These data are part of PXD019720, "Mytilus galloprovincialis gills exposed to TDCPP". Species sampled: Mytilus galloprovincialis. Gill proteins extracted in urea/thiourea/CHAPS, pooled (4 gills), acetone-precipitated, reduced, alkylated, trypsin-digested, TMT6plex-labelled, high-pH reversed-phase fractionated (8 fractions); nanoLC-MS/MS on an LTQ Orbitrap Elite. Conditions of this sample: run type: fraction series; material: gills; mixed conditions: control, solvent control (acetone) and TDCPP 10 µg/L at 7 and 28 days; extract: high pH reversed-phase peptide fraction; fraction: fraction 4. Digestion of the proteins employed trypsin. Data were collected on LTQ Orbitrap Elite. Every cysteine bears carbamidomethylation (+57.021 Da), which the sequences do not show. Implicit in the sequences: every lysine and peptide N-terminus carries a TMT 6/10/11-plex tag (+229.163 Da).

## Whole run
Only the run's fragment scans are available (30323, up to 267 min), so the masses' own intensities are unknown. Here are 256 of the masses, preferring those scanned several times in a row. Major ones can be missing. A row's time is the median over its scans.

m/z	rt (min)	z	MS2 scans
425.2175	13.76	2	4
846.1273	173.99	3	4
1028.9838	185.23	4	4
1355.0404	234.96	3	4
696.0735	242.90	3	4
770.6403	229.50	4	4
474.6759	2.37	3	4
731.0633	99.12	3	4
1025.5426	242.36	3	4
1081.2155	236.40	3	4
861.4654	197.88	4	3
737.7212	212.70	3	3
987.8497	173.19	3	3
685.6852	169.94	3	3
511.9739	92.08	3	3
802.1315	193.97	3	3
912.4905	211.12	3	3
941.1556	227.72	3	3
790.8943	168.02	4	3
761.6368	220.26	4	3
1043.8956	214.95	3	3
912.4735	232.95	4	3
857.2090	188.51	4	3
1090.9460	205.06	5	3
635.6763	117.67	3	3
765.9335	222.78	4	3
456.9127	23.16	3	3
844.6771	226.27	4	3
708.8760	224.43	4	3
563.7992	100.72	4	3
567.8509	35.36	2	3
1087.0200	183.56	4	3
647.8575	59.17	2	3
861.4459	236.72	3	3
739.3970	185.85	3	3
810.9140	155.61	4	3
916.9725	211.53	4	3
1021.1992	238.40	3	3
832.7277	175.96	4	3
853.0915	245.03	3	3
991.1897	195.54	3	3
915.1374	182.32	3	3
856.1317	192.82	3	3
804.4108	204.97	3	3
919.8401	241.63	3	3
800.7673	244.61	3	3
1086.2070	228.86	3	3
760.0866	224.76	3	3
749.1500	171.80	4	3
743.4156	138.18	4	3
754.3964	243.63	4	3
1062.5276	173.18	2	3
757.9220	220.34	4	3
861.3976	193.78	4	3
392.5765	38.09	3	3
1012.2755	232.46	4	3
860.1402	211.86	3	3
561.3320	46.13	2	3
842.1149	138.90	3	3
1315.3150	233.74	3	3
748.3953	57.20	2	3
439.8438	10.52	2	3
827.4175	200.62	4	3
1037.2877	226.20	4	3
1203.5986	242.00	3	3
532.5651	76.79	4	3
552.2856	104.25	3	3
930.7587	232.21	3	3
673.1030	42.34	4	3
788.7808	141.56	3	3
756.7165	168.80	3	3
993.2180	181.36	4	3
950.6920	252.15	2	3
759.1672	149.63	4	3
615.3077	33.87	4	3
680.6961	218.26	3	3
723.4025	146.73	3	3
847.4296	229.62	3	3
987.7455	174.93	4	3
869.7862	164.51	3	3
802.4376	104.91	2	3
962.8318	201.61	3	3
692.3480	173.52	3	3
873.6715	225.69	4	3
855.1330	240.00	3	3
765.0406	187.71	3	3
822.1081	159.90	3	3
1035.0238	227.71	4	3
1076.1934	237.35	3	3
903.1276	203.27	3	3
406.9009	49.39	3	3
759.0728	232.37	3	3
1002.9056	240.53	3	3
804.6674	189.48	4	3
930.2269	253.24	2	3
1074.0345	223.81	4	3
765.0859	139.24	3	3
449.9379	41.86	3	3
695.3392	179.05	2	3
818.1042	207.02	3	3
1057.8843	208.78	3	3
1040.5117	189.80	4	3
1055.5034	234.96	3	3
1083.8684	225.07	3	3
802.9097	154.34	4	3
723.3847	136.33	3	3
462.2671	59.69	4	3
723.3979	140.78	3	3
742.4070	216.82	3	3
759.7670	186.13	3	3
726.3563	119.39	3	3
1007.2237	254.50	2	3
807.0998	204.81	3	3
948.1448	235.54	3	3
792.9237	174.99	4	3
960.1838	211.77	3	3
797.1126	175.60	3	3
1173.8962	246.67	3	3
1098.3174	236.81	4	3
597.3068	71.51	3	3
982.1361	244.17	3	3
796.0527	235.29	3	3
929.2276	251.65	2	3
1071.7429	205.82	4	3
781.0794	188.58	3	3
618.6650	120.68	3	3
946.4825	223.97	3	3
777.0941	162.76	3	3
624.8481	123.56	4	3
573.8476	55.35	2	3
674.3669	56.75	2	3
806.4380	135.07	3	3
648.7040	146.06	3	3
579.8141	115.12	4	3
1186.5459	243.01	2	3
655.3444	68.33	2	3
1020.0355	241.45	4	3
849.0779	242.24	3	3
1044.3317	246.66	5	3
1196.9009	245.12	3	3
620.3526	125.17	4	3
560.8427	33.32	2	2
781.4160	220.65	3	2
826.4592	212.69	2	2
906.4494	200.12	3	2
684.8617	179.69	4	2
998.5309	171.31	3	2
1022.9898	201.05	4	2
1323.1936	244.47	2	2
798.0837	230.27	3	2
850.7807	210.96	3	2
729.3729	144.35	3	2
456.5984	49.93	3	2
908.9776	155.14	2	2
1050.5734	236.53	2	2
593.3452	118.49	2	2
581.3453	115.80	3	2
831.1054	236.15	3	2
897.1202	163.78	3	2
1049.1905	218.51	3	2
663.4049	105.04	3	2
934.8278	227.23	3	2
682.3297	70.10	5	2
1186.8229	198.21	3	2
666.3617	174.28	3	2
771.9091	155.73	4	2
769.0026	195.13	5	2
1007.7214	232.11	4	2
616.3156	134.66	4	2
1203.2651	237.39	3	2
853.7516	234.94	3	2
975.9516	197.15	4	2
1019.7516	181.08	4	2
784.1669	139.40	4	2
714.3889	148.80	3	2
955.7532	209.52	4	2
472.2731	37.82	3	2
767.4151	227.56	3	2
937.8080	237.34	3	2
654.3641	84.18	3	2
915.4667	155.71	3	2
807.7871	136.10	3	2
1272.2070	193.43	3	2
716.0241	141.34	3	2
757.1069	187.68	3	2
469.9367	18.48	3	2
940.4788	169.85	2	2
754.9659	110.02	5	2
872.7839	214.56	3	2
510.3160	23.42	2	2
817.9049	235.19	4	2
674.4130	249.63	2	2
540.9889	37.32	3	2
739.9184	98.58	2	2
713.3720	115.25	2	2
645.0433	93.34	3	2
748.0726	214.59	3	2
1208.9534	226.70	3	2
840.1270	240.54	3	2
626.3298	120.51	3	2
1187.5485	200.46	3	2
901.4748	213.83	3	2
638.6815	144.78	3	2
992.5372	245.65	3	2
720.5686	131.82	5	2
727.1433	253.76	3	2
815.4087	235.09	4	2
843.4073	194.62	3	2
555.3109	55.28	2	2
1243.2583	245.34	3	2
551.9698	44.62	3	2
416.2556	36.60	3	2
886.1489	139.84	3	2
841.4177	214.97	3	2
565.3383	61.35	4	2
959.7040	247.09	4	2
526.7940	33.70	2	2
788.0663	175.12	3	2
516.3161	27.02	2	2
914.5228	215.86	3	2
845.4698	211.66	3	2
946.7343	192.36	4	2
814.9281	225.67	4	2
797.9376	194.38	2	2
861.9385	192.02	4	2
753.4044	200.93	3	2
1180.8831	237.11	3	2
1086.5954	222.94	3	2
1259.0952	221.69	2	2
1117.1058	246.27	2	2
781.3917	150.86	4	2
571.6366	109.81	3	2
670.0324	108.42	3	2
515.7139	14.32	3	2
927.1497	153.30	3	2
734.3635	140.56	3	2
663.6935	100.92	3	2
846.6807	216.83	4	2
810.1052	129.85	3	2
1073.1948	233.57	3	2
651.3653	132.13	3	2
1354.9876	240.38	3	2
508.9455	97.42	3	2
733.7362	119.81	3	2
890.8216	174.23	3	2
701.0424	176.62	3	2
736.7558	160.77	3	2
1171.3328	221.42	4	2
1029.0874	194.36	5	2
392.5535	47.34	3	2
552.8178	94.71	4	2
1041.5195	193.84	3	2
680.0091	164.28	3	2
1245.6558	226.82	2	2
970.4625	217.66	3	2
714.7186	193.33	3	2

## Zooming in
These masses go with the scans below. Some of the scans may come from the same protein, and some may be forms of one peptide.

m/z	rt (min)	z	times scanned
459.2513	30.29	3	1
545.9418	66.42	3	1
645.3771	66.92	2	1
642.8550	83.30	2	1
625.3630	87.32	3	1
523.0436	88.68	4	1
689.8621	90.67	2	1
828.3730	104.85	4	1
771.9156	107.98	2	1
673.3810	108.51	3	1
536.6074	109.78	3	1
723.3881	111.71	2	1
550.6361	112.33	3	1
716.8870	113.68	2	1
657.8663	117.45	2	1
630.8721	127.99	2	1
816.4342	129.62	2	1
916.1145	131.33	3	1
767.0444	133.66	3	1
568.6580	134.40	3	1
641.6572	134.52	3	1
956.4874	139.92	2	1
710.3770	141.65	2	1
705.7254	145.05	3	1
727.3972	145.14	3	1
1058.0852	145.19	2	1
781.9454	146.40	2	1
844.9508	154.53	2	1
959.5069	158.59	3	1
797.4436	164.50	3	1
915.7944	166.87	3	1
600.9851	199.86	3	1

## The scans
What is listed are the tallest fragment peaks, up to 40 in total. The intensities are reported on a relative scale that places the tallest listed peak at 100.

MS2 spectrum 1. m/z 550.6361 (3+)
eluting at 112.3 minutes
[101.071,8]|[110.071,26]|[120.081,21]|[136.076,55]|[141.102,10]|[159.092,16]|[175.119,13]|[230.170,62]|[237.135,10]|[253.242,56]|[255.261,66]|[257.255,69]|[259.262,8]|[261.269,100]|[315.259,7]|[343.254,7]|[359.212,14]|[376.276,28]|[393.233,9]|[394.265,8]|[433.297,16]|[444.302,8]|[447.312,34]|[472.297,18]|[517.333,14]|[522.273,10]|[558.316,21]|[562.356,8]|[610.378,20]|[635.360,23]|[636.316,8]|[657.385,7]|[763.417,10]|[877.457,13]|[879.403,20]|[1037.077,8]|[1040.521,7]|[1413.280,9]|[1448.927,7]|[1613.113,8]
Fragment ions:
376.28 y1
447.31 y2
610.38 y3
359.21 b1
472.30 b2
635.36 b3
763.42 b4
877.46 b5
1040.52 b6
444.30 a2
101.07 Q immonium
136.08 Y immonium
230.17 intact tag
Candidates: {"ELYQNYYAK": "very strong"}
Protein: Heparan sulfate proteoglycan 2 (Perlecan) (MGAL_10B082162, A0A8B6H9R0)

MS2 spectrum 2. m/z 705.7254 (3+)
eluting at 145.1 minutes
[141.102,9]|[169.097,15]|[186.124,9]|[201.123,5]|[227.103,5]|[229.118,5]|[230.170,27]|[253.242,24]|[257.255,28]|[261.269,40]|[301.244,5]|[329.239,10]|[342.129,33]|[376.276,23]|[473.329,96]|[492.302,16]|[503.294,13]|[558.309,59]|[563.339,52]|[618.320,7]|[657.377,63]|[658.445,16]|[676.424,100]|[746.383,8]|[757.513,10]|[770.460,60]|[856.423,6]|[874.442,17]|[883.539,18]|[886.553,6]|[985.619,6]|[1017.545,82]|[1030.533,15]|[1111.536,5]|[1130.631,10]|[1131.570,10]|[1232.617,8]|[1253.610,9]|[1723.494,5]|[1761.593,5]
Fragment ions:
503.29 y5
618.32 y6
746.38 y7
874.44 y8
1030.53 y10
1131.57 y11
1232.62 y12
329.24 b1
558.31 b3
657.38 b4
770.46 b5
883.54 b6
856.42 y8-H2O
301.24 a1
230.17 intact tag
Candidates: {"VNDVILTTGVQQDTGLGR": "very strong"}
Protein: Heparan sulfate proteoglycan 2 (Perlecan) (MGAL_10B082162, A0A8B6H9R0)

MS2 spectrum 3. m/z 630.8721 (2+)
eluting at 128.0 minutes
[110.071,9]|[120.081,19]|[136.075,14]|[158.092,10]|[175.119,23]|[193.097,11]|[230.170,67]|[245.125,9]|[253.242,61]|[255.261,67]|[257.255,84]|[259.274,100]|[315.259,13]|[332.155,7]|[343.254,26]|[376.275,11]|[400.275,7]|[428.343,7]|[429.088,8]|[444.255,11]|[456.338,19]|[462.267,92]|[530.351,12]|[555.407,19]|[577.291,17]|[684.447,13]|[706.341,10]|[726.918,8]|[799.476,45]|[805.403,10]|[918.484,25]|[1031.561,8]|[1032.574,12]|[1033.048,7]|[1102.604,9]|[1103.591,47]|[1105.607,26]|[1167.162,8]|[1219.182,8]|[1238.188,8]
Fragment ions:
175.12 y1
462.27 y4
577.29 y5
706.34 y6
805.40 y7
918.48 y8
343.25 b1
456.34 b2
555.41 b3
684.45 b4
799.48 b5
158.09 y1-NH3
245.13 y2-NH3
332.16 y3-NH3
444.26 y4-H2O
315.26 a1
428.34 a2
230.17 intact tag
Candidates: {"LIVEN[+0.9840]LSSR": "very strong"}
Protein: Splicing factor, arginine/serine-rich 4/5/6 (MGAL_10B026846, A0A8B6FT90)

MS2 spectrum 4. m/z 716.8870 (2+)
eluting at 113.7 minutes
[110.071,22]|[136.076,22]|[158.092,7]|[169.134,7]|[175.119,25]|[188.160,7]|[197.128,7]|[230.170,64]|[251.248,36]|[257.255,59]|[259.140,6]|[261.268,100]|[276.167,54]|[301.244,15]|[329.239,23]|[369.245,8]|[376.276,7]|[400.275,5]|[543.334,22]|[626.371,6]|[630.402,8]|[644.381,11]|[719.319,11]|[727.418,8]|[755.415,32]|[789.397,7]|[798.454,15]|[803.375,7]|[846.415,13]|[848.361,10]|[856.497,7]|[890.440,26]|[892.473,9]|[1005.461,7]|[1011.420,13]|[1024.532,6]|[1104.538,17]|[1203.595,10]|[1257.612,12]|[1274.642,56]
Fragment ions:
175.12 y1
803.38 y6
1104.54 y9
329.24 b1
630.40 b4
856.50 b6
158.09 y1-NH3
301.24 a1
230.17 intact tag
Candidates: {"VTSLPEICER": "strong"}
Protein: Dedicator of cytokinesis protein 9 (MGAL_10B062004, A0A8B6G1X3)
Another precursor seems to contribute: RPPSNENLYEYYMSR (3+, m/z 716.68): y5 719.32, y6 848.36, y7 1011.42, b7 1024.53

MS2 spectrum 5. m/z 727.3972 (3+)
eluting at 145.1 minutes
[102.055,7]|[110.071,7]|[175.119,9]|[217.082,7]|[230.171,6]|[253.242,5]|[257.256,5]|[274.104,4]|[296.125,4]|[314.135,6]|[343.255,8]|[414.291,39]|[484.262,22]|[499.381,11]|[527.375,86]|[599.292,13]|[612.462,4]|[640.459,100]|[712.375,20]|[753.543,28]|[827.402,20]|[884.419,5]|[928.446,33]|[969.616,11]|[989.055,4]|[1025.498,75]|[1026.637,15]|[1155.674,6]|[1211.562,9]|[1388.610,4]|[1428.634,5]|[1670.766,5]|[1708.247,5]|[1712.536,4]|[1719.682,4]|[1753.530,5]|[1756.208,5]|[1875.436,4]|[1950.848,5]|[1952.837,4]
Fragment ions:
175.12 y1
484.26 y4
599.29 y5
712.38 y6
827.40 y7
928.45 y8
1025.50 y9
1211.56 y11
343.26 b1
414.29 b2
527.38 b3
640.46 b4
753.54 b5
969.62 b7
1026.64 b8
1155.67 b9
499.38 a3
612.46 a4
217.08 TD internal
274.10 TDG internal
296.13 PTD-H2O internal
314.14 PTD internal
102.06 E immonium
110.07 H immonium
230.17 intact tag
Candidates: {"IAIIITDGEPTDIDATHR": "very strong"}
Protein: VWFA domain-containing protein (MGAL_10B053114, A0A8B6EJF4)

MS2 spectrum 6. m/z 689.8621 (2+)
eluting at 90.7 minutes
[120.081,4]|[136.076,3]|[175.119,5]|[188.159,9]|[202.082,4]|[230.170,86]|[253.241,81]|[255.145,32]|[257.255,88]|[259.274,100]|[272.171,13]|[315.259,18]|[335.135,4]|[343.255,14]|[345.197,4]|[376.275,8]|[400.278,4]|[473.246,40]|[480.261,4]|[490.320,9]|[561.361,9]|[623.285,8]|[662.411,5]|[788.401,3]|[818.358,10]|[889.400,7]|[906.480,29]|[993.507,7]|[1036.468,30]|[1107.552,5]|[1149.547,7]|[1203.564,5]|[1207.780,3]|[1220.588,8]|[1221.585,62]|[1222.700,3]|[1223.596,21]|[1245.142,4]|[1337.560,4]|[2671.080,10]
Fragment ions:
175.12 y1
272.17 y2
473.25 y4
818.36 y7
889.40 y8
1036.47 y9
343.26 b1
490.32 b2
561.36 b3
662.41 b4
906.48 b6
993.51 b7
1107.55 b8
255.15 y2-NH3
315.26 a1
120.08 F immonium
230.17 intact tag
Candidates: {"IFATEDSNPR": "very strong"}
Protein: Uncharacterized protein (MGAL_10B071818, A0A8B6D982)

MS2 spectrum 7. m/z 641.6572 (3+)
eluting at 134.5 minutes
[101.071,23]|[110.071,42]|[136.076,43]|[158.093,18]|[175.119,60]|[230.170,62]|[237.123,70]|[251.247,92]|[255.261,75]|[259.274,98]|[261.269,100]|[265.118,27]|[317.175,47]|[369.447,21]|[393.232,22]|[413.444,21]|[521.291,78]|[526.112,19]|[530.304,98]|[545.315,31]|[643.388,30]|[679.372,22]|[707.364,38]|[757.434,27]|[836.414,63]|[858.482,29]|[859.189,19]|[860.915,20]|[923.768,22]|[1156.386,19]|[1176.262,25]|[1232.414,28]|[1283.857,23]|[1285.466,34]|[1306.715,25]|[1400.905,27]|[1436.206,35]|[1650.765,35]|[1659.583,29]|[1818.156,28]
Fragment ions:
175.12 y1
530.30 y5
643.39 y6
757.43 y7
858.48 y8
393.23 b1
521.29 b2
836.41 b4
158.09 y1-NH3
679.37 a3
101.07 Q immonium
136.08 Y immonium
230.17 intact tag
Candidates: {"YQWEGGDTNIGNALR": "very strong"}
Protein: VWFA domain-containing protein (MGAL_10B053114, A0A8B6EJF4)

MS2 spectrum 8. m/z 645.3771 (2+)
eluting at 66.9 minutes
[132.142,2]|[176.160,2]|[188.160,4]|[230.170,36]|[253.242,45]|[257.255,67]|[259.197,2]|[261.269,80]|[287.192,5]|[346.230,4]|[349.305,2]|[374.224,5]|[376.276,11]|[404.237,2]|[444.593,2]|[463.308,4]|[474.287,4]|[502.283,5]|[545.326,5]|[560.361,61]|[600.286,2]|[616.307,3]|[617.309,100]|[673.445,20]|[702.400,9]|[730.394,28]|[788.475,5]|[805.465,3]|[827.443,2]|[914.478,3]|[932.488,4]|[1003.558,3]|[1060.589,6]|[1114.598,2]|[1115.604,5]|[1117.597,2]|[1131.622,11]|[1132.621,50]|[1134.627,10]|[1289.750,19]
Fragment ions:
376.28 y1
463.31 y2
560.36 y3
673.45 y4
788.48 y5
1003.56 y7
287.19 b1
374.22 b2
502.28 b3
617.31 b4
730.39 b5
827.44 b6
914.48 b7
600.29 b4-NH3
259.20 a1
346.23 a2
474.29 a3
702.40 a5
1289.75 p
230.17 intact tag
Candidates: {"GSQDIPSK": "very strong"}
Protein: Heparan sulfate proteoglycan 2 (Perlecan) (MGAL_10B082162, A0A8B6H9R0)

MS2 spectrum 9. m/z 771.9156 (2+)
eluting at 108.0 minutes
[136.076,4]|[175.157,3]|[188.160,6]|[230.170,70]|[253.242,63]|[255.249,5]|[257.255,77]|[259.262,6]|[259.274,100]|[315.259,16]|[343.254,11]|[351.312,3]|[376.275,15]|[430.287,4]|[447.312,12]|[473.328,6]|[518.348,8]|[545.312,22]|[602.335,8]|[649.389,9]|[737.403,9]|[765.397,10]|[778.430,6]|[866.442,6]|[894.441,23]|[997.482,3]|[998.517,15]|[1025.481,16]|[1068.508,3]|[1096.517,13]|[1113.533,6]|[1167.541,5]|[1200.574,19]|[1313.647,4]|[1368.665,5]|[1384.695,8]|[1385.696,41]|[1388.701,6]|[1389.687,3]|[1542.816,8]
Fragment ions:
376.28 y1
447.31 y2
518.35 y3
649.39 y4
778.43 y5
998.52 y7
1113.53 y8
1200.57 y9
343.25 b1
430.29 b2
545.31 b3
602.34 b4
765.40 b5
894.44 b6
1025.48 b7
1096.52 b8
315.26 a1
737.40 a5
866.44 a6
997.48 a7
1542.82 p
136.08 Y immonium
230.17 intact tag
Candidates: {"ISDGYEMAAK": "very strong"}
Protein: T-complex protein 1 subunit epsilon (MGAL_10B076912, A0A8B6BGH3)

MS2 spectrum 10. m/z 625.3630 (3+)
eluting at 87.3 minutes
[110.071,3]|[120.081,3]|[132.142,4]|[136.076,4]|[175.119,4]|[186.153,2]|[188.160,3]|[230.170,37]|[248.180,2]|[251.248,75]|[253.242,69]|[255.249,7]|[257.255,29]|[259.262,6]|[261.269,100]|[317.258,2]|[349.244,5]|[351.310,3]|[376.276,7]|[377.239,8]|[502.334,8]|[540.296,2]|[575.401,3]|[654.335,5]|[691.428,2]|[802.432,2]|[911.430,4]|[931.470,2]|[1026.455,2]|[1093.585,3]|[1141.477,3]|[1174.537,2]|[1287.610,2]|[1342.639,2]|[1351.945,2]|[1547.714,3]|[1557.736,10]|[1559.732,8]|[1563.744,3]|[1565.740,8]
Fragment ions:
175.12 y1
502.33 y4
802.43 y7
931.47 y8
230.17 intact tag
Candidates: {"KIQDENADLITR": "moderate"}
Protein: Autophagy-related protein 16, animal type (MGAL_10B070434, A0A8B6HFU1), if the peptide is right

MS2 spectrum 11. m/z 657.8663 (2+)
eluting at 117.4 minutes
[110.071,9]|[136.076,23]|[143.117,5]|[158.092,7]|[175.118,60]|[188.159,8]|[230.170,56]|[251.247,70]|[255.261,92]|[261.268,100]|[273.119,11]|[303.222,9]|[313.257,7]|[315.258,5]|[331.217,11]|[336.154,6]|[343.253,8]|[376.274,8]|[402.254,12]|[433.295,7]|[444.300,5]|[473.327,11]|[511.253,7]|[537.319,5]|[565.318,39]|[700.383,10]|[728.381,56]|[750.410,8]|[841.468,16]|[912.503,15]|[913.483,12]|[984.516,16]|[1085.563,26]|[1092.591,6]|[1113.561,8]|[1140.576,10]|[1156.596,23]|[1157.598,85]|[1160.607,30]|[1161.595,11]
Fragment ions:
175.12 y1
750.41 y6
913.48 y7
984.52 y8
331.22 b1
402.25 b2
565.32 b3
728.38 b4
841.47 b5
912.50 b6
158.09 y1-NH3
273.12 y2-NH3
303.22 a1
537.32 a3
700.38 a4
511.25 AYYI internal
136.08 Y immonium
230.17 intact tag
Candidates: {"TAYYIALDR": "very strong"}
Protein: Guanine nucleotide exchange factor MSS4 (MGAL_10B014709, A0A8B6DZV8)

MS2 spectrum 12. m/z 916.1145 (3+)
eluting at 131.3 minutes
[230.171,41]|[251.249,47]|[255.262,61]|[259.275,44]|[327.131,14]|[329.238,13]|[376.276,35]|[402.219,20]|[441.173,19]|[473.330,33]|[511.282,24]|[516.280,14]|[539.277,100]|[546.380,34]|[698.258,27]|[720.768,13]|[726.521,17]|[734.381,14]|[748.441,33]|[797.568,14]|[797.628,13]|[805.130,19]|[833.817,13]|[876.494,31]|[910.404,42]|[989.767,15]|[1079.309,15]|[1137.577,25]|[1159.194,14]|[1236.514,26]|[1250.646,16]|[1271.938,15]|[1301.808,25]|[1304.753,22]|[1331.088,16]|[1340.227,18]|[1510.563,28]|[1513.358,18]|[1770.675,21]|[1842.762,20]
Fragment ions:
376.28 y1
546.38 y3
748.44 y5
876.49 y7
1137.58 y9
402.22 b2
539.28 b3
910.40 b6
511.28 a3
327.13 NPD internal
441.17 NPDN internal
698.26 PCNPDN internal
230.17 intact tag
Candidates: {"DGHPCNPDNIFLCTGASDGIK": "very strong"}
Protein: alanine transaminase (MGAL_10B083291, A0A8B6CBI6)

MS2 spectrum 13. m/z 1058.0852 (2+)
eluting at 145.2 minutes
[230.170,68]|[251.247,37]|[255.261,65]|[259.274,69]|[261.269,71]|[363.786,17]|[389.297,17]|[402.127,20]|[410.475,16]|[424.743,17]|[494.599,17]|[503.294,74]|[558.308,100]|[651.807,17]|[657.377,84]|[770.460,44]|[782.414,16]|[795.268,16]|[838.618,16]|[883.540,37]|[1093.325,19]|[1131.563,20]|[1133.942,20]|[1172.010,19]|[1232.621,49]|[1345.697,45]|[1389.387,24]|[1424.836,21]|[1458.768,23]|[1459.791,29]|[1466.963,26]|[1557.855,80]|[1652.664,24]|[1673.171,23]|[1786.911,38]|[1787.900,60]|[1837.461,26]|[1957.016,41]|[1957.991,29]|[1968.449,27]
The same neutral mass as scan 2, at another charge and at about the same time. Shared peaks include scan 2's b3, b4, b5, b6, y5, y11 and y12.
Fragment ions:
503.29 y5
1131.56 y11
1232.62 y12
1345.70 y13
1458.77 y14
1557.86 y15
1786.91 y17
558.31 b3
657.38 b4
770.46 b5
883.54 b6
230.17 intact tag
1787.90 y17 isotope
Candidates: {"VNDVILTTGVQQDTGLGR": "strong"}
Protein: Heparan sulfate proteoglycan 2 (Perlecan) (MGAL_10B082162, A0A8B6H9R0)

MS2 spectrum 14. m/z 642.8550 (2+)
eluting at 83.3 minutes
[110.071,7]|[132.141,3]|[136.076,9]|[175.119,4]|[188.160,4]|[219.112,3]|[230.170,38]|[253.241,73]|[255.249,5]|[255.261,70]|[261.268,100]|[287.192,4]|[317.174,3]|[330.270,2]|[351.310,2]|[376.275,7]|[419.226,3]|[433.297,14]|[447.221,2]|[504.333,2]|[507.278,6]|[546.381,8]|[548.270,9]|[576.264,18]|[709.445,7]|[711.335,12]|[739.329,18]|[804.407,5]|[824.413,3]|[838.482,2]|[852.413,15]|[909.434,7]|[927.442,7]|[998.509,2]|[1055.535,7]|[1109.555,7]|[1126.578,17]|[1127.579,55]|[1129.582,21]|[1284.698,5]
Fragment ions:
376.28 y1
433.30 y2
546.38 y3
709.45 y4
838.48 y5
998.51 y6
287.19 b1
447.22 b2
576.26 b3
739.33 b4
852.41 b5
909.43 b6
419.23 a2
548.27 a3
711.34 a4
824.41 a5
1284.70 p
136.08 Y immonium
230.17 intact tag
Candidates: {"GCEYLGK": "very strong"}
Protein: Uncharacterized protein (MGAL_10B071818, A0A8B6D982)

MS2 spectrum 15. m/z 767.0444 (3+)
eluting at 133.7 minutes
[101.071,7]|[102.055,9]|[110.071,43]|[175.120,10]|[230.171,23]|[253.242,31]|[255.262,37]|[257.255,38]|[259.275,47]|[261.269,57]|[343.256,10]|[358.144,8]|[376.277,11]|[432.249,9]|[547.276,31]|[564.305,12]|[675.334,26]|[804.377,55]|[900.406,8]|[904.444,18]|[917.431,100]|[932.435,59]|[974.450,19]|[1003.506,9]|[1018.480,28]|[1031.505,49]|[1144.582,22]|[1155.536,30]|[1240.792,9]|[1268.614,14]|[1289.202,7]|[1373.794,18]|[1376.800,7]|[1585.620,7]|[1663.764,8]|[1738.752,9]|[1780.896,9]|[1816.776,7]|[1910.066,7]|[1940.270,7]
Fragment ions:
175.12 y1
917.43 y7
1018.48 y8
1155.54 y9
1268.61 y10
432.25 b2
547.28 b3
675.33 b4
804.38 b5
932.44 b6
1031.51 b7
1144.58 b8
900.41 y7-NH3
904.44 a6
1003.51 a7
358.14 PME internal
101.07 Q immonium
102.06 E immonium
110.07 H immonium
230.17 intact tag
Candidates: {"MADQEQVLHTPMEWAQR": "very strong"}
Protein: Cytosolic prostaglandin-E synthase (MGAL_10B034793, A0A8B6CE94)

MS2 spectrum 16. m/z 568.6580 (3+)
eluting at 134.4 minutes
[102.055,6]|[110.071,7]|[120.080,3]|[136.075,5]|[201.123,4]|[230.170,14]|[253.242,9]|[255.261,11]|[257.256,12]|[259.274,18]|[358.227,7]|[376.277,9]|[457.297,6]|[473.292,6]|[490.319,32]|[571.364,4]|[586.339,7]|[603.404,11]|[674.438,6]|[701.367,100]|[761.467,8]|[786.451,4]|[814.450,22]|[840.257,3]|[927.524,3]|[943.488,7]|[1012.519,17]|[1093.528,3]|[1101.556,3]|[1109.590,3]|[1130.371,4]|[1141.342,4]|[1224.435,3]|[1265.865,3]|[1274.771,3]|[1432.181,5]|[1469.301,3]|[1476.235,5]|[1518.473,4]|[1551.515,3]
Fragment ions:
376.28 y1
490.32 y2
603.40 y3
674.44 y4
761.47 y5
358.23 b1
457.30 b2
586.34 b3
701.37 b4
814.45 b5
943.49 b6
1101.56 b8
473.29 y2-NH3
1012.52 b7-H2O
786.45 a5
102.06 E immonium
230.17 intact tag
Candidates: {"QVEDIESALNK": "very strong"}
Protein: Switch-associated protein 70 (MGAL_10B037953, A0A8B6D599)

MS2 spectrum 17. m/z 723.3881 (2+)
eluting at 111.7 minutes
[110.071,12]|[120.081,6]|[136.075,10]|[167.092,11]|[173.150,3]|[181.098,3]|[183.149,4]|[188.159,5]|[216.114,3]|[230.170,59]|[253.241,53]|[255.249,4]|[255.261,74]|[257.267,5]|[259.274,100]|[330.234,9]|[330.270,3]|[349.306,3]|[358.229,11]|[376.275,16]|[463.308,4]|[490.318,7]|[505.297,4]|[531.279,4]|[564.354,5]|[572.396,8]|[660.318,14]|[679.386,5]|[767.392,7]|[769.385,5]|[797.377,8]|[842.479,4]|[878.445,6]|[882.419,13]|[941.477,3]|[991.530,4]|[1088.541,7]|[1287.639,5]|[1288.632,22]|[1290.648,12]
Fragment ions:
376.28 y1
463.31 y2
564.35 y3
679.39 y4
941.48 y6
1088.54 y7
358.23 b1
505.30 b2
767.39 b4
882.42 b5
330.23 a1
120.08 F immonium
230.17 intact tag
Candidates: {"QFFDDTSK": "very strong"}
Protein: Switch-associated protein 70 (MGAL_10B037953, A0A8B6D599)

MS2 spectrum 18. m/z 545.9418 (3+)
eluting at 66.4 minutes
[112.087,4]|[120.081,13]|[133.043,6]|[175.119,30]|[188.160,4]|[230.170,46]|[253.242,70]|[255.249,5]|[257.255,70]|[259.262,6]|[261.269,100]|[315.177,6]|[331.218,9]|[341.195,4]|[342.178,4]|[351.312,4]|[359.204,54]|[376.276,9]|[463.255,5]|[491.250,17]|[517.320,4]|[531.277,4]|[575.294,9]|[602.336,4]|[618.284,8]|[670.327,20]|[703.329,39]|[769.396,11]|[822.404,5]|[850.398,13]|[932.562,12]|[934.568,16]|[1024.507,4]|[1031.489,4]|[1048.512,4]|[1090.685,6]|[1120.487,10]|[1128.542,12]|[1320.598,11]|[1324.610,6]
Fragment ions:
175.12 y1
359.20 y3
1048.51 y9
331.22 b1
491.25 b2
703.33 b4
850.40 b5
341.20 y3-H2O
342.18 y3-NH3
670.33 y6-NH3
769.40 y7-NH3
1031.49 y9-NH3
1128.54 y10-NH3
463.26 a2
822.40 a5
112.09 R-NH3 immonium
120.08 F immonium
133.04 C(cam) immonium
230.17 intact tag
Candidates: {"TCPDFVGRDPSR": "very strong"}
Protein: Heparan sulfate proteoglycan 2 (Perlecan) (MGAL_10B082162, A0A8B6H9R0)

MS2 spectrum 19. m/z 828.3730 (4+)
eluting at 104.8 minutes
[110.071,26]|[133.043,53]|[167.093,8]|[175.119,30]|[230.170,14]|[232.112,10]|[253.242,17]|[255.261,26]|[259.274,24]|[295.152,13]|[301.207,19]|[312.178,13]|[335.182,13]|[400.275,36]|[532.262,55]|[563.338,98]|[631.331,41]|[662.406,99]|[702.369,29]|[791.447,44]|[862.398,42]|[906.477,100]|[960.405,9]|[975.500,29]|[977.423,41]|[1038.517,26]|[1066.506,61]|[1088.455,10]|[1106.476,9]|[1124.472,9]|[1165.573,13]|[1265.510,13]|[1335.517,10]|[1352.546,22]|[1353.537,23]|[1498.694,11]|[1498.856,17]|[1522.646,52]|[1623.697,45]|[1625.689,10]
Fragment ions:
175.12 y1
312.18 y2
532.26 y4
631.33 y5
702.37 y6
862.40 y7
977.42 y8
1265.51 y10
1352.55 y11
1522.65 y13
1623.70 y14
301.21 b1
400.28 b2
563.34 b3
662.41 b4
791.45 b5
906.48 b6
1066.51 b7
1165.57 b8
295.15 y2-NH3
960.41 y8-NH3
1088.46 y9-NH3
1335.52 y11-NH3
1038.52 a7
110.07 H immonium
133.04 C(cam) immonium
230.17 intact tag
Candidates: {"AVYVEDCVCPAGHTGLSCQDCAVGYHR": "very strong"}
Protein: Heparan sulfate proteoglycan 2 (Perlecan) (MGAL_10B082162, A0A8B6H9R0)

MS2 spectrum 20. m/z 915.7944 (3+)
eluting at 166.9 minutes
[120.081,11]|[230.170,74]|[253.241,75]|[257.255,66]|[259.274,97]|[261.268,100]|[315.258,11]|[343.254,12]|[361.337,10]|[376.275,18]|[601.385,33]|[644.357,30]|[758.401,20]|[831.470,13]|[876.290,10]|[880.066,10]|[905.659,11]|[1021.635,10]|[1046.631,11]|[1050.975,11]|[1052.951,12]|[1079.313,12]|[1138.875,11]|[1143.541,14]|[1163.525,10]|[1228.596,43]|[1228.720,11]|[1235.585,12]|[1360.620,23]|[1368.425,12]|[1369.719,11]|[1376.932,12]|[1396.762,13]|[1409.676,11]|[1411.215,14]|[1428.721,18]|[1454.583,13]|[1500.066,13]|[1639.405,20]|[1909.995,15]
Fragment ions:
376.28 y1
601.39 y3
831.47 y5
343.25 b1
644.36 b3
758.40 b4
1360.62 b9
1228.60 b8-NH3
315.26 a1
120.08 F immonium
230.17 intact tag
Candidates: {"LWDNPNEFDPDRWETPQK": "strong"}
Protein: EGF-like domain-containing protein (MGAL_10B005102, A0A8B6H0Z9)

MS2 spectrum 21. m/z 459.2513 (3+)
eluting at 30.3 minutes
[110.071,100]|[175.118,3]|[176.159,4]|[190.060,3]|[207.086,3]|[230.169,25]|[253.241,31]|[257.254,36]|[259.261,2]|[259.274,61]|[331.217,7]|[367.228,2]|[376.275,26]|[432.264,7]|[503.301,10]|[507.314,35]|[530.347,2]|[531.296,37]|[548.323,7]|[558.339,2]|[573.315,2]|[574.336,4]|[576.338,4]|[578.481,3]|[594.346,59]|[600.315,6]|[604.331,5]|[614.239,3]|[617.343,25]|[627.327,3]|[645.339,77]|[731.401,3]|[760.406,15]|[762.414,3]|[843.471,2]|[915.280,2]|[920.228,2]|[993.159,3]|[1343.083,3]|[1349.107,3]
Fragment ions:
376.28 y1
507.31 y2
594.35 y3
731.40 y4
331.22 b1
531.30 b3
645.34 b4
576.34 y3-H2O
627.33 b4-H2O
432.26 a2
503.30 a3
617.34 a4
110.07 H immonium
230.17 intact tag
Candidates: {"TEANHSMK": "very strong"}
Protein: Large ribosomal subunit protein eL24 (MGAL_10B009541, A0A8B6C757)

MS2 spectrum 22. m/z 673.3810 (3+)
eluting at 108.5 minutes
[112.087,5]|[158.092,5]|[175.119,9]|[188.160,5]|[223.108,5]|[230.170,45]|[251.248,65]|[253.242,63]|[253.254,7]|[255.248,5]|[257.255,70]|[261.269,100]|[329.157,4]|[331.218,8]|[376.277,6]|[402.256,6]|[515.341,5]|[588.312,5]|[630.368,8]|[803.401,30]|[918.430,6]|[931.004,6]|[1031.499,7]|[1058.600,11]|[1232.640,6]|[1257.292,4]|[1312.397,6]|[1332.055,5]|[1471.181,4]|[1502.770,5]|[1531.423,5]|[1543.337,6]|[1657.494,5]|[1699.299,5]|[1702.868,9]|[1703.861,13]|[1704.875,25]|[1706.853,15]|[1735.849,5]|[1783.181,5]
Fragment ions:
175.12 y1
588.31 y5
803.40 y7
918.43 y8
331.22 b1
402.26 b2
515.34 b3
630.37 b4
158.09 y1-NH3
329.16 y3-NH3
112.09 R-NH3 immonium
230.17 intact tag
Candidates: {"TALDKLDNTEINGR": "very strong"}
Protein: a variant or close relative of Splicing factor, arginine/serine-rich 4/5/6 (MGAL_10B026846, A0A8B6FT90)

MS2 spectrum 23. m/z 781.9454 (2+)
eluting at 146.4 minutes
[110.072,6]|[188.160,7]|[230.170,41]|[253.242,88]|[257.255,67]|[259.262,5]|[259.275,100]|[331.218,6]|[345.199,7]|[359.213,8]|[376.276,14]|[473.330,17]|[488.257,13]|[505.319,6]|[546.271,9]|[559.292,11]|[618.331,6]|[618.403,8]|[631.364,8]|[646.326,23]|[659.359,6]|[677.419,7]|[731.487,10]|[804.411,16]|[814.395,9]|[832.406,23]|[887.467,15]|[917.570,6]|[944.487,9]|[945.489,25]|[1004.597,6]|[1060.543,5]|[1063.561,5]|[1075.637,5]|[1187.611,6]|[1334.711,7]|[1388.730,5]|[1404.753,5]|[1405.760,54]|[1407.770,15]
Fragment ions:
376.28 y1
505.32 y2
618.40 y3
731.49 y4
917.57 y5
1004.60 y6
1075.64 y7
359.21 b1
488.26 b2
559.29 b3
646.33 b4
832.41 b5
945.49 b6
1187.61 b8
814.40 b5-H2O
331.22 a1
618.33 a4
804.41 a5
230.17 intact tag
Candidates: {"EEASWLLEK": "very strong"}
Protein: Switch-associated protein 70 (MGAL_10B037953, A0A8B6D599)

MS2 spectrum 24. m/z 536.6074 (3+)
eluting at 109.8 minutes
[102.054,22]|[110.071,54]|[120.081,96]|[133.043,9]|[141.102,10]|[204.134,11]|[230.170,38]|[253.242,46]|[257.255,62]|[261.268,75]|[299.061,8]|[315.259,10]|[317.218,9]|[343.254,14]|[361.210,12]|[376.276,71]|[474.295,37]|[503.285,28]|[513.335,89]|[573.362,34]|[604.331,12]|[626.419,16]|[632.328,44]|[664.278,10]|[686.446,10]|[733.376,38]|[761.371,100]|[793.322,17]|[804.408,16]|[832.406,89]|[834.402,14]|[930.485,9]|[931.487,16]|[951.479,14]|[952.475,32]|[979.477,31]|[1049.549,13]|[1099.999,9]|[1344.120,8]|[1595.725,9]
Fragment ions:
664.28 y5
793.32 y6
361.21 b1
474.30 b2
573.36 b3
686.45 b4
804.41 p++
102.05 E immonium
133.04 C(cam) immonium
230.17 intact tag
Candidates: {"MLVIEECQNSR": "strong"}
Protein: T-complex protein 1 subunit epsilon (MGAL_10B076912, A0A8B6BGH3)

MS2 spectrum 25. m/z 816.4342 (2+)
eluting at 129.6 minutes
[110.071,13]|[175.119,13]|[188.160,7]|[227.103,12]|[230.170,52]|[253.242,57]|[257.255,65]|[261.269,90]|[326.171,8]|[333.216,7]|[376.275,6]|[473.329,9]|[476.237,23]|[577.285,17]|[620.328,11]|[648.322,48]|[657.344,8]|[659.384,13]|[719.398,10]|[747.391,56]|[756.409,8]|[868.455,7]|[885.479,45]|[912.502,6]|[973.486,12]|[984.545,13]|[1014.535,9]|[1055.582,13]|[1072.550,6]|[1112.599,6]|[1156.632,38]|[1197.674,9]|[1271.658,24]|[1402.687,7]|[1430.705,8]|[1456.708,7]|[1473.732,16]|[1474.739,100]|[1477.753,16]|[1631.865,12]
Fragment ions:
175.12 y1
659.38 y6
885.48 y8
984.55 y9
1055.58 y10
1156.63 y11
1271.66 y12
476.24 b2
577.29 b3
648.32 b4
747.39 b5
973.49 b7
1072.55 b8
868.46 y8-NH3
333.22 a1
620.33 a4
719.40 a5
1631.87 p
326.17 VPE internal
230.17 intact tag
Candidates: {"MDTAVPEVTNLGR": "very strong"}
Protein: Heparan sulfate proteoglycan 2 (Perlecan) (MGAL_10B082162, A0A8B6H9R0)

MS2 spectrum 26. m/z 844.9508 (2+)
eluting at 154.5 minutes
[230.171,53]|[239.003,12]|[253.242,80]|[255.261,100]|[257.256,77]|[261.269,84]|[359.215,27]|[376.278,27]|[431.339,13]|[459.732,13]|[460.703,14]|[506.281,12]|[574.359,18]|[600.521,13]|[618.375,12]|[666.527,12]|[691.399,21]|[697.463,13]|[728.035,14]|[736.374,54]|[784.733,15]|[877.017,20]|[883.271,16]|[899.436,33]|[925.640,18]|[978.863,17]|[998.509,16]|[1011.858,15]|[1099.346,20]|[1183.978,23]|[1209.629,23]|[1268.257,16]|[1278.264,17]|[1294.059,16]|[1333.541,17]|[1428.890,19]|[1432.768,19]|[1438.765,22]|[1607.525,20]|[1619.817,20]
Fragment ions:
376.28 y1
691.40 y3
359.22 b1
506.28 b2
736.37 b4
899.44 b5
998.51 b6
230.17 intact tag
Candidates: {"EFTEYVWEK": "very strong"}
Protein: a variant or close relative of Switch-associated protein 70 (MGAL_10B037953, A0A8B6D599)

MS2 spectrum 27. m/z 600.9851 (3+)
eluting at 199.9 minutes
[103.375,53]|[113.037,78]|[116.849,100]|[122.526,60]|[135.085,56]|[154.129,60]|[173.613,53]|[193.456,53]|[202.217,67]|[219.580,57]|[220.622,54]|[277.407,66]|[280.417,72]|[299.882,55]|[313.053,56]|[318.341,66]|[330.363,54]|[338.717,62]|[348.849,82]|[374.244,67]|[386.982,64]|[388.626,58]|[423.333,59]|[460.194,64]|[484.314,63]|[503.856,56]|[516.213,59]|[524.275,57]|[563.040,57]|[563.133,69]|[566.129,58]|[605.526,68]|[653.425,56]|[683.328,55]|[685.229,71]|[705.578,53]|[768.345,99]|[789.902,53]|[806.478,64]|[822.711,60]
Fragment ions:
806.48 y6
524.28 b2
768.35 b4
Candidates: {"MYEDNLYEILLR": "weak"}
Protein: Heparan sulfate proteoglycan 2 (Perlecan) (MGAL_10B082162, A0A8B6H9R0), if the peptide is right

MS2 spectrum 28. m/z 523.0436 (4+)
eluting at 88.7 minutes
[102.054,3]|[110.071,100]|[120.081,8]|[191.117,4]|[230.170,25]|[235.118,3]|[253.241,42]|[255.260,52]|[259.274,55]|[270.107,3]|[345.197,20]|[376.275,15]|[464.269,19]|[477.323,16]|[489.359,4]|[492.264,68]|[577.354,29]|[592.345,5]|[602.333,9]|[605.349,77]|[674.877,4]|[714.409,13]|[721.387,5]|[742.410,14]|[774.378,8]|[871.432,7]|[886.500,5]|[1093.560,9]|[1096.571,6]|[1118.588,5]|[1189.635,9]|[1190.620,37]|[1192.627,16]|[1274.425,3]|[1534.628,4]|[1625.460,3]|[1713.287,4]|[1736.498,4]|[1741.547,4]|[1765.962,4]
Fragment ions:
376.28 y1
477.32 y2
592.35 y3
721.39 y4
345.20 b1
492.26 b2
605.35 b3
742.41 b4
464.27 a2
577.35 a3
714.41 a4
235.12 HP internal
270.11 PGD internal
602.33 DKE internal
871.43 PGDKED internal
102.05 E immonium
110.07 H immonium
120.08 F immonium
230.17 intact tag
Candidates: {"DFLHPGDKEDTK": "very strong"}
Protein: Solute carrier family 66 member 2 (MGAL_10B059205, A0A8B6E042)

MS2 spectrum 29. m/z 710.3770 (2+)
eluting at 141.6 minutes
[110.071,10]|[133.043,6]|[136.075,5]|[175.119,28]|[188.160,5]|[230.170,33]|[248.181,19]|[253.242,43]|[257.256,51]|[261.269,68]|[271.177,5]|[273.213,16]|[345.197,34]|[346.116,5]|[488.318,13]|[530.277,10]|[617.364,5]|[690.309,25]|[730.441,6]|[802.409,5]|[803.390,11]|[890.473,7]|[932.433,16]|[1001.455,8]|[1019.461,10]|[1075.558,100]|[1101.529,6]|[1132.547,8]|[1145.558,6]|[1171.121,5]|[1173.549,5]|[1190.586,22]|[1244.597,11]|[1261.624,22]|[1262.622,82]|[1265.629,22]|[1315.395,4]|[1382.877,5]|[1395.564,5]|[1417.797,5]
Fragment ions:
175.12 y1
488.32 y4
617.36 y5
730.44 y6
890.47 y7
1075.56 y9
345.20 b1
530.28 b3
690.31 b4
803.39 b5
932.43 b6
1019.46 b7
1132.55 b8
271.18 y2-NH3
1001.46 b7-H2O
346.12 GQC internal
133.04 C(cam) immonium
230.17 intact tag
Candidates: {"N[+0.9840]GQCIESLLR": "very strong"}
Protein: Heparan sulfate proteoglycan 2 (Perlecan) (MGAL_10B082162, A0A8B6H9R0)

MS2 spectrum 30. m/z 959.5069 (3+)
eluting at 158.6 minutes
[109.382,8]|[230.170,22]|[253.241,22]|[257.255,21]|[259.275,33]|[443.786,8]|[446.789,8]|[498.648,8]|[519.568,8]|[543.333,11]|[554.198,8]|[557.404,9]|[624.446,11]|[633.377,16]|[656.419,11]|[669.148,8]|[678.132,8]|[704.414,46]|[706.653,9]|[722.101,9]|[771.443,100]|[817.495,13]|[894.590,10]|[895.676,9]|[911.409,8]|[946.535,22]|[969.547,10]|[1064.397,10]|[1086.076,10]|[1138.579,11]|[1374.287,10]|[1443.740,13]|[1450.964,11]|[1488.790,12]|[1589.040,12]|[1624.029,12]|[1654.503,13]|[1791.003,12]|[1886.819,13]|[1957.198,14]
Fragment ions:
633.38 y3
704.41 y4
817.50 y5
946.54 y6
543.33 b3
656.42 b4
771.44 b5
969.55 b7
1443.74 b11-H2O
230.17 intact tag
Candidates: {"ALELDPTNQSYQNNLEIAEQK": "strong"}
Protein: Small glutamine-rich tetratricopeptide repeat-containing protein alpha (MGAL_10B065949, A0A8B6BW66)

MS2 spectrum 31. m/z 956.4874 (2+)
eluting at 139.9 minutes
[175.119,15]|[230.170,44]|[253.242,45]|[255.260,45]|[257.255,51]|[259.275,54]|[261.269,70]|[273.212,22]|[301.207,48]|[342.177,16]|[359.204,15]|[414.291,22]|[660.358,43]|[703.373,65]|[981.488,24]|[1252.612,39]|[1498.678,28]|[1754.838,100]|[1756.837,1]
Fragment ions:
175.12 y1
359.20 y3
703.37 y7
1252.61 y12
1498.68 y14
301.21 b1
414.29 b2
660.36 b4
981.49 b7
342.18 y3-NH3
273.21 a1
230.17 intact tag
Candidates: {"AIMDYTGIDGSVTPSR": "strong"}
Protein: Heparan sulfate proteoglycan 2 (Perlecan) (MGAL_10B082162, A0A8B6H9R0)

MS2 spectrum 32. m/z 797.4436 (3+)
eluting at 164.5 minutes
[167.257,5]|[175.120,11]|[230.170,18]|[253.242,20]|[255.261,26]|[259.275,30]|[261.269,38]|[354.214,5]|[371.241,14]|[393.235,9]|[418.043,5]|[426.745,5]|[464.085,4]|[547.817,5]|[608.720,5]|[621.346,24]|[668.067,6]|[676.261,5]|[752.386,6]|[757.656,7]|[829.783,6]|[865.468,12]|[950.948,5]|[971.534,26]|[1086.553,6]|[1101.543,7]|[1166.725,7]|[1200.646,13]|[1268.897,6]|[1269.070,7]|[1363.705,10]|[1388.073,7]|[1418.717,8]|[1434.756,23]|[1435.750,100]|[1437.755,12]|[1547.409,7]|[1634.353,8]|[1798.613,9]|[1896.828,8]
Fragment ions: none
Candidates: unidentified
Seems to contain ions of: YLDMIINEPVR (2+, m/z 796.44): y1 175.12, y3 371.24, b3 621.35, b4 752.39, b5 865.47, y8 971.53

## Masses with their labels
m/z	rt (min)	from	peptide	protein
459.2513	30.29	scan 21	TEANHSMK	Large ribosomal subunit protein eL24 (A0A8B6C757)
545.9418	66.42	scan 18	TCPDFVGRDPSR	Heparan sulfate proteoglycan 2 (Perlecan) (A0A8B6H9R0)
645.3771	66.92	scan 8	GSQDIPSK	Heparan sulfate proteoglycan 2 (Perlecan) (A0A8B6H9R0)
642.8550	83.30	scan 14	GCEYLGK	Uncharacterized protein (A0A8B6D982)
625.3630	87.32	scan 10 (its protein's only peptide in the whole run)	KIQDENADLITR (uncertain)	Autophagy-related protein 16, animal type (A0A8B6HFU1), if the peptide is right (rests on one peptide)
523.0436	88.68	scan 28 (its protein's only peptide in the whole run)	DFLHPGDKEDTK	Solute carrier family 66 member 2 (A0A8B6E042) (rests on one peptide)
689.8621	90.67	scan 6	IFATEDSNPR	Uncharacterized protein (A0A8B6D982)
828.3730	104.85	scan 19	AVYVEDCVCPAGHTGLSCQDCAVGYHR	Heparan sulfate proteoglycan 2 (Perlecan) (A0A8B6H9R0)
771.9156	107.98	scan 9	ISDGYEMAAK	T-complex protein 1 subunit epsilon (A0A8B6BGH3)
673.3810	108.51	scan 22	TALDKLDNTEINGR	a variant or close relative of Splicing factor, arginine/serine-rich 4/5/6 (A0A8B6FT90)
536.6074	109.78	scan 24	MLVIEECQNSR	T-complex protein 1 subunit epsilon (A0A8B6BGH3)
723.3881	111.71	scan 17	QFFDDTSK	Switch-associated protein 70 (A0A8B6D599)
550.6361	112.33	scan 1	ELYQNYYAK	Heparan sulfate proteoglycan 2 (Perlecan) (A0A8B6H9R0)
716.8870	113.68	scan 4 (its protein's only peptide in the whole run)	VTSLPEICER	Dedicator of cytokinesis protein 9 (A0A8B6G1X3) (rests on one peptide)
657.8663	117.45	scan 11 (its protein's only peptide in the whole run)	TAYYIALDR	Guanine nucleotide exchange factor MSS4 (A0A8B6DZV8) (rests on one peptide)
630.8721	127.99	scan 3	LIVEN[+0.9840]LSSR	Splicing factor, arginine/serine-rich 4/5/6 (A0A8B6FT90)
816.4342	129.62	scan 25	MDTAVPEVTNLGR	Heparan sulfate proteoglycan 2 (Perlecan) (A0A8B6H9R0)
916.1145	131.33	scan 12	DGHPCNPDNIFLCTGASDGIK	alanine transaminase (A0A8B6CBI6)
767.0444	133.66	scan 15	MADQEQVLHTPMEWAQR	Cytosolic prostaglandin-E synthase (A0A8B6CE94)
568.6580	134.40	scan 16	QVEDIESALNK	Switch-associated protein 70 (A0A8B6D599)
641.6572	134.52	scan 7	YQWEGGDTNIGNALR	VWFA domain-containing protein (A0A8B6EJF4)
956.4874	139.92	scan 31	AIMDYTGIDGSVTPSR	Heparan sulfate proteoglycan 2 (Perlecan) (A0A8B6H9R0)
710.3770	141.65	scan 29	N[+0.9840]GQCIESLLR	Heparan sulfate proteoglycan 2 (Perlecan) (A0A8B6H9R0)
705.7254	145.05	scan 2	VNDVILTTGVQQDTGLGR	Heparan sulfate proteoglycan 2 (Perlecan) (A0A8B6H9R0)
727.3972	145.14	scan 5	IAIIITDGEPTDIDATHR	VWFA domain-containing protein (A0A8B6EJF4)
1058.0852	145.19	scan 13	VNDVILTTGVQQDTGLGR	Heparan sulfate proteoglycan 2 (Perlecan) (A0A8B6H9R0)
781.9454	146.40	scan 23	EEASWLLEK	Switch-associated protein 70 (A0A8B6D599)
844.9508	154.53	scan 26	EFTEYVWEK	a variant or close relative of Switch-associated protein 70 (A0A8B6D599)
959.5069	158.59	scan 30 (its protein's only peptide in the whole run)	ALELDPTNQSYQNNLEIAEQK	Small glutamine-rich tetratricopeptide repeat-containing protein alpha (A0A8B6BW66) (rests on one peptide)
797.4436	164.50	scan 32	unlabelled	-
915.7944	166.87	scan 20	LWDNPNEFDPDRWETPQK	EGF-like domain-containing protein (A0A8B6H0Z9)
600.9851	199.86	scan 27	MYEDNLYEILLR (uncertain)	Heparan sulfate proteoglycan 2 (Perlecan) (A0A8B6H9R0), if the peptide is right

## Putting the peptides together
- Scans 1, 2, 8, 13, 18, 19, 25, 29 and 31: 8 peptides of Heparan sulfate proteoglycan 2 (Perlecan) (MGAL_10B082162, A0A8B6H9R0). These scans cover residues 194-205, 314-322, 352-367, 455-464, 639-646, 1363-1407 and 2177-2189 of its 2284 residues. Scan 27 may belong here too.
- Scans 3 and 22: 2 peptides of Splicing factor, arginine/serine-rich 4/5/6 (MGAL_10B026846, A0A8B6FT90) or of its close relatives.
- Scans 5 and 7: 2 peptides of VWFA domain-containing protein (MGAL_10B053114, A0A8B6EJF4). These scans cover residues 98-112 and 341-358 of its 432 residues.
- Scans 6 and 14: 2 peptides of Uncharacterized protein (MGAL_10B071818, A0A8B6D982). These scans cover residues 514-523 and 529-535 of its 580 residues.
- Scans 9 and 24: 2 peptides of T-complex protein 1 subunit epsilon (MGAL_10B076912, A0A8B6BGH3). These scans cover residues 133-142 and 371-381 of its 541 residues.
- Scans 16, 17, 23 and 26: 4 peptides of Switch-associated protein 70 (MGAL_10B037953, A0A8B6D599) or of its close relatives.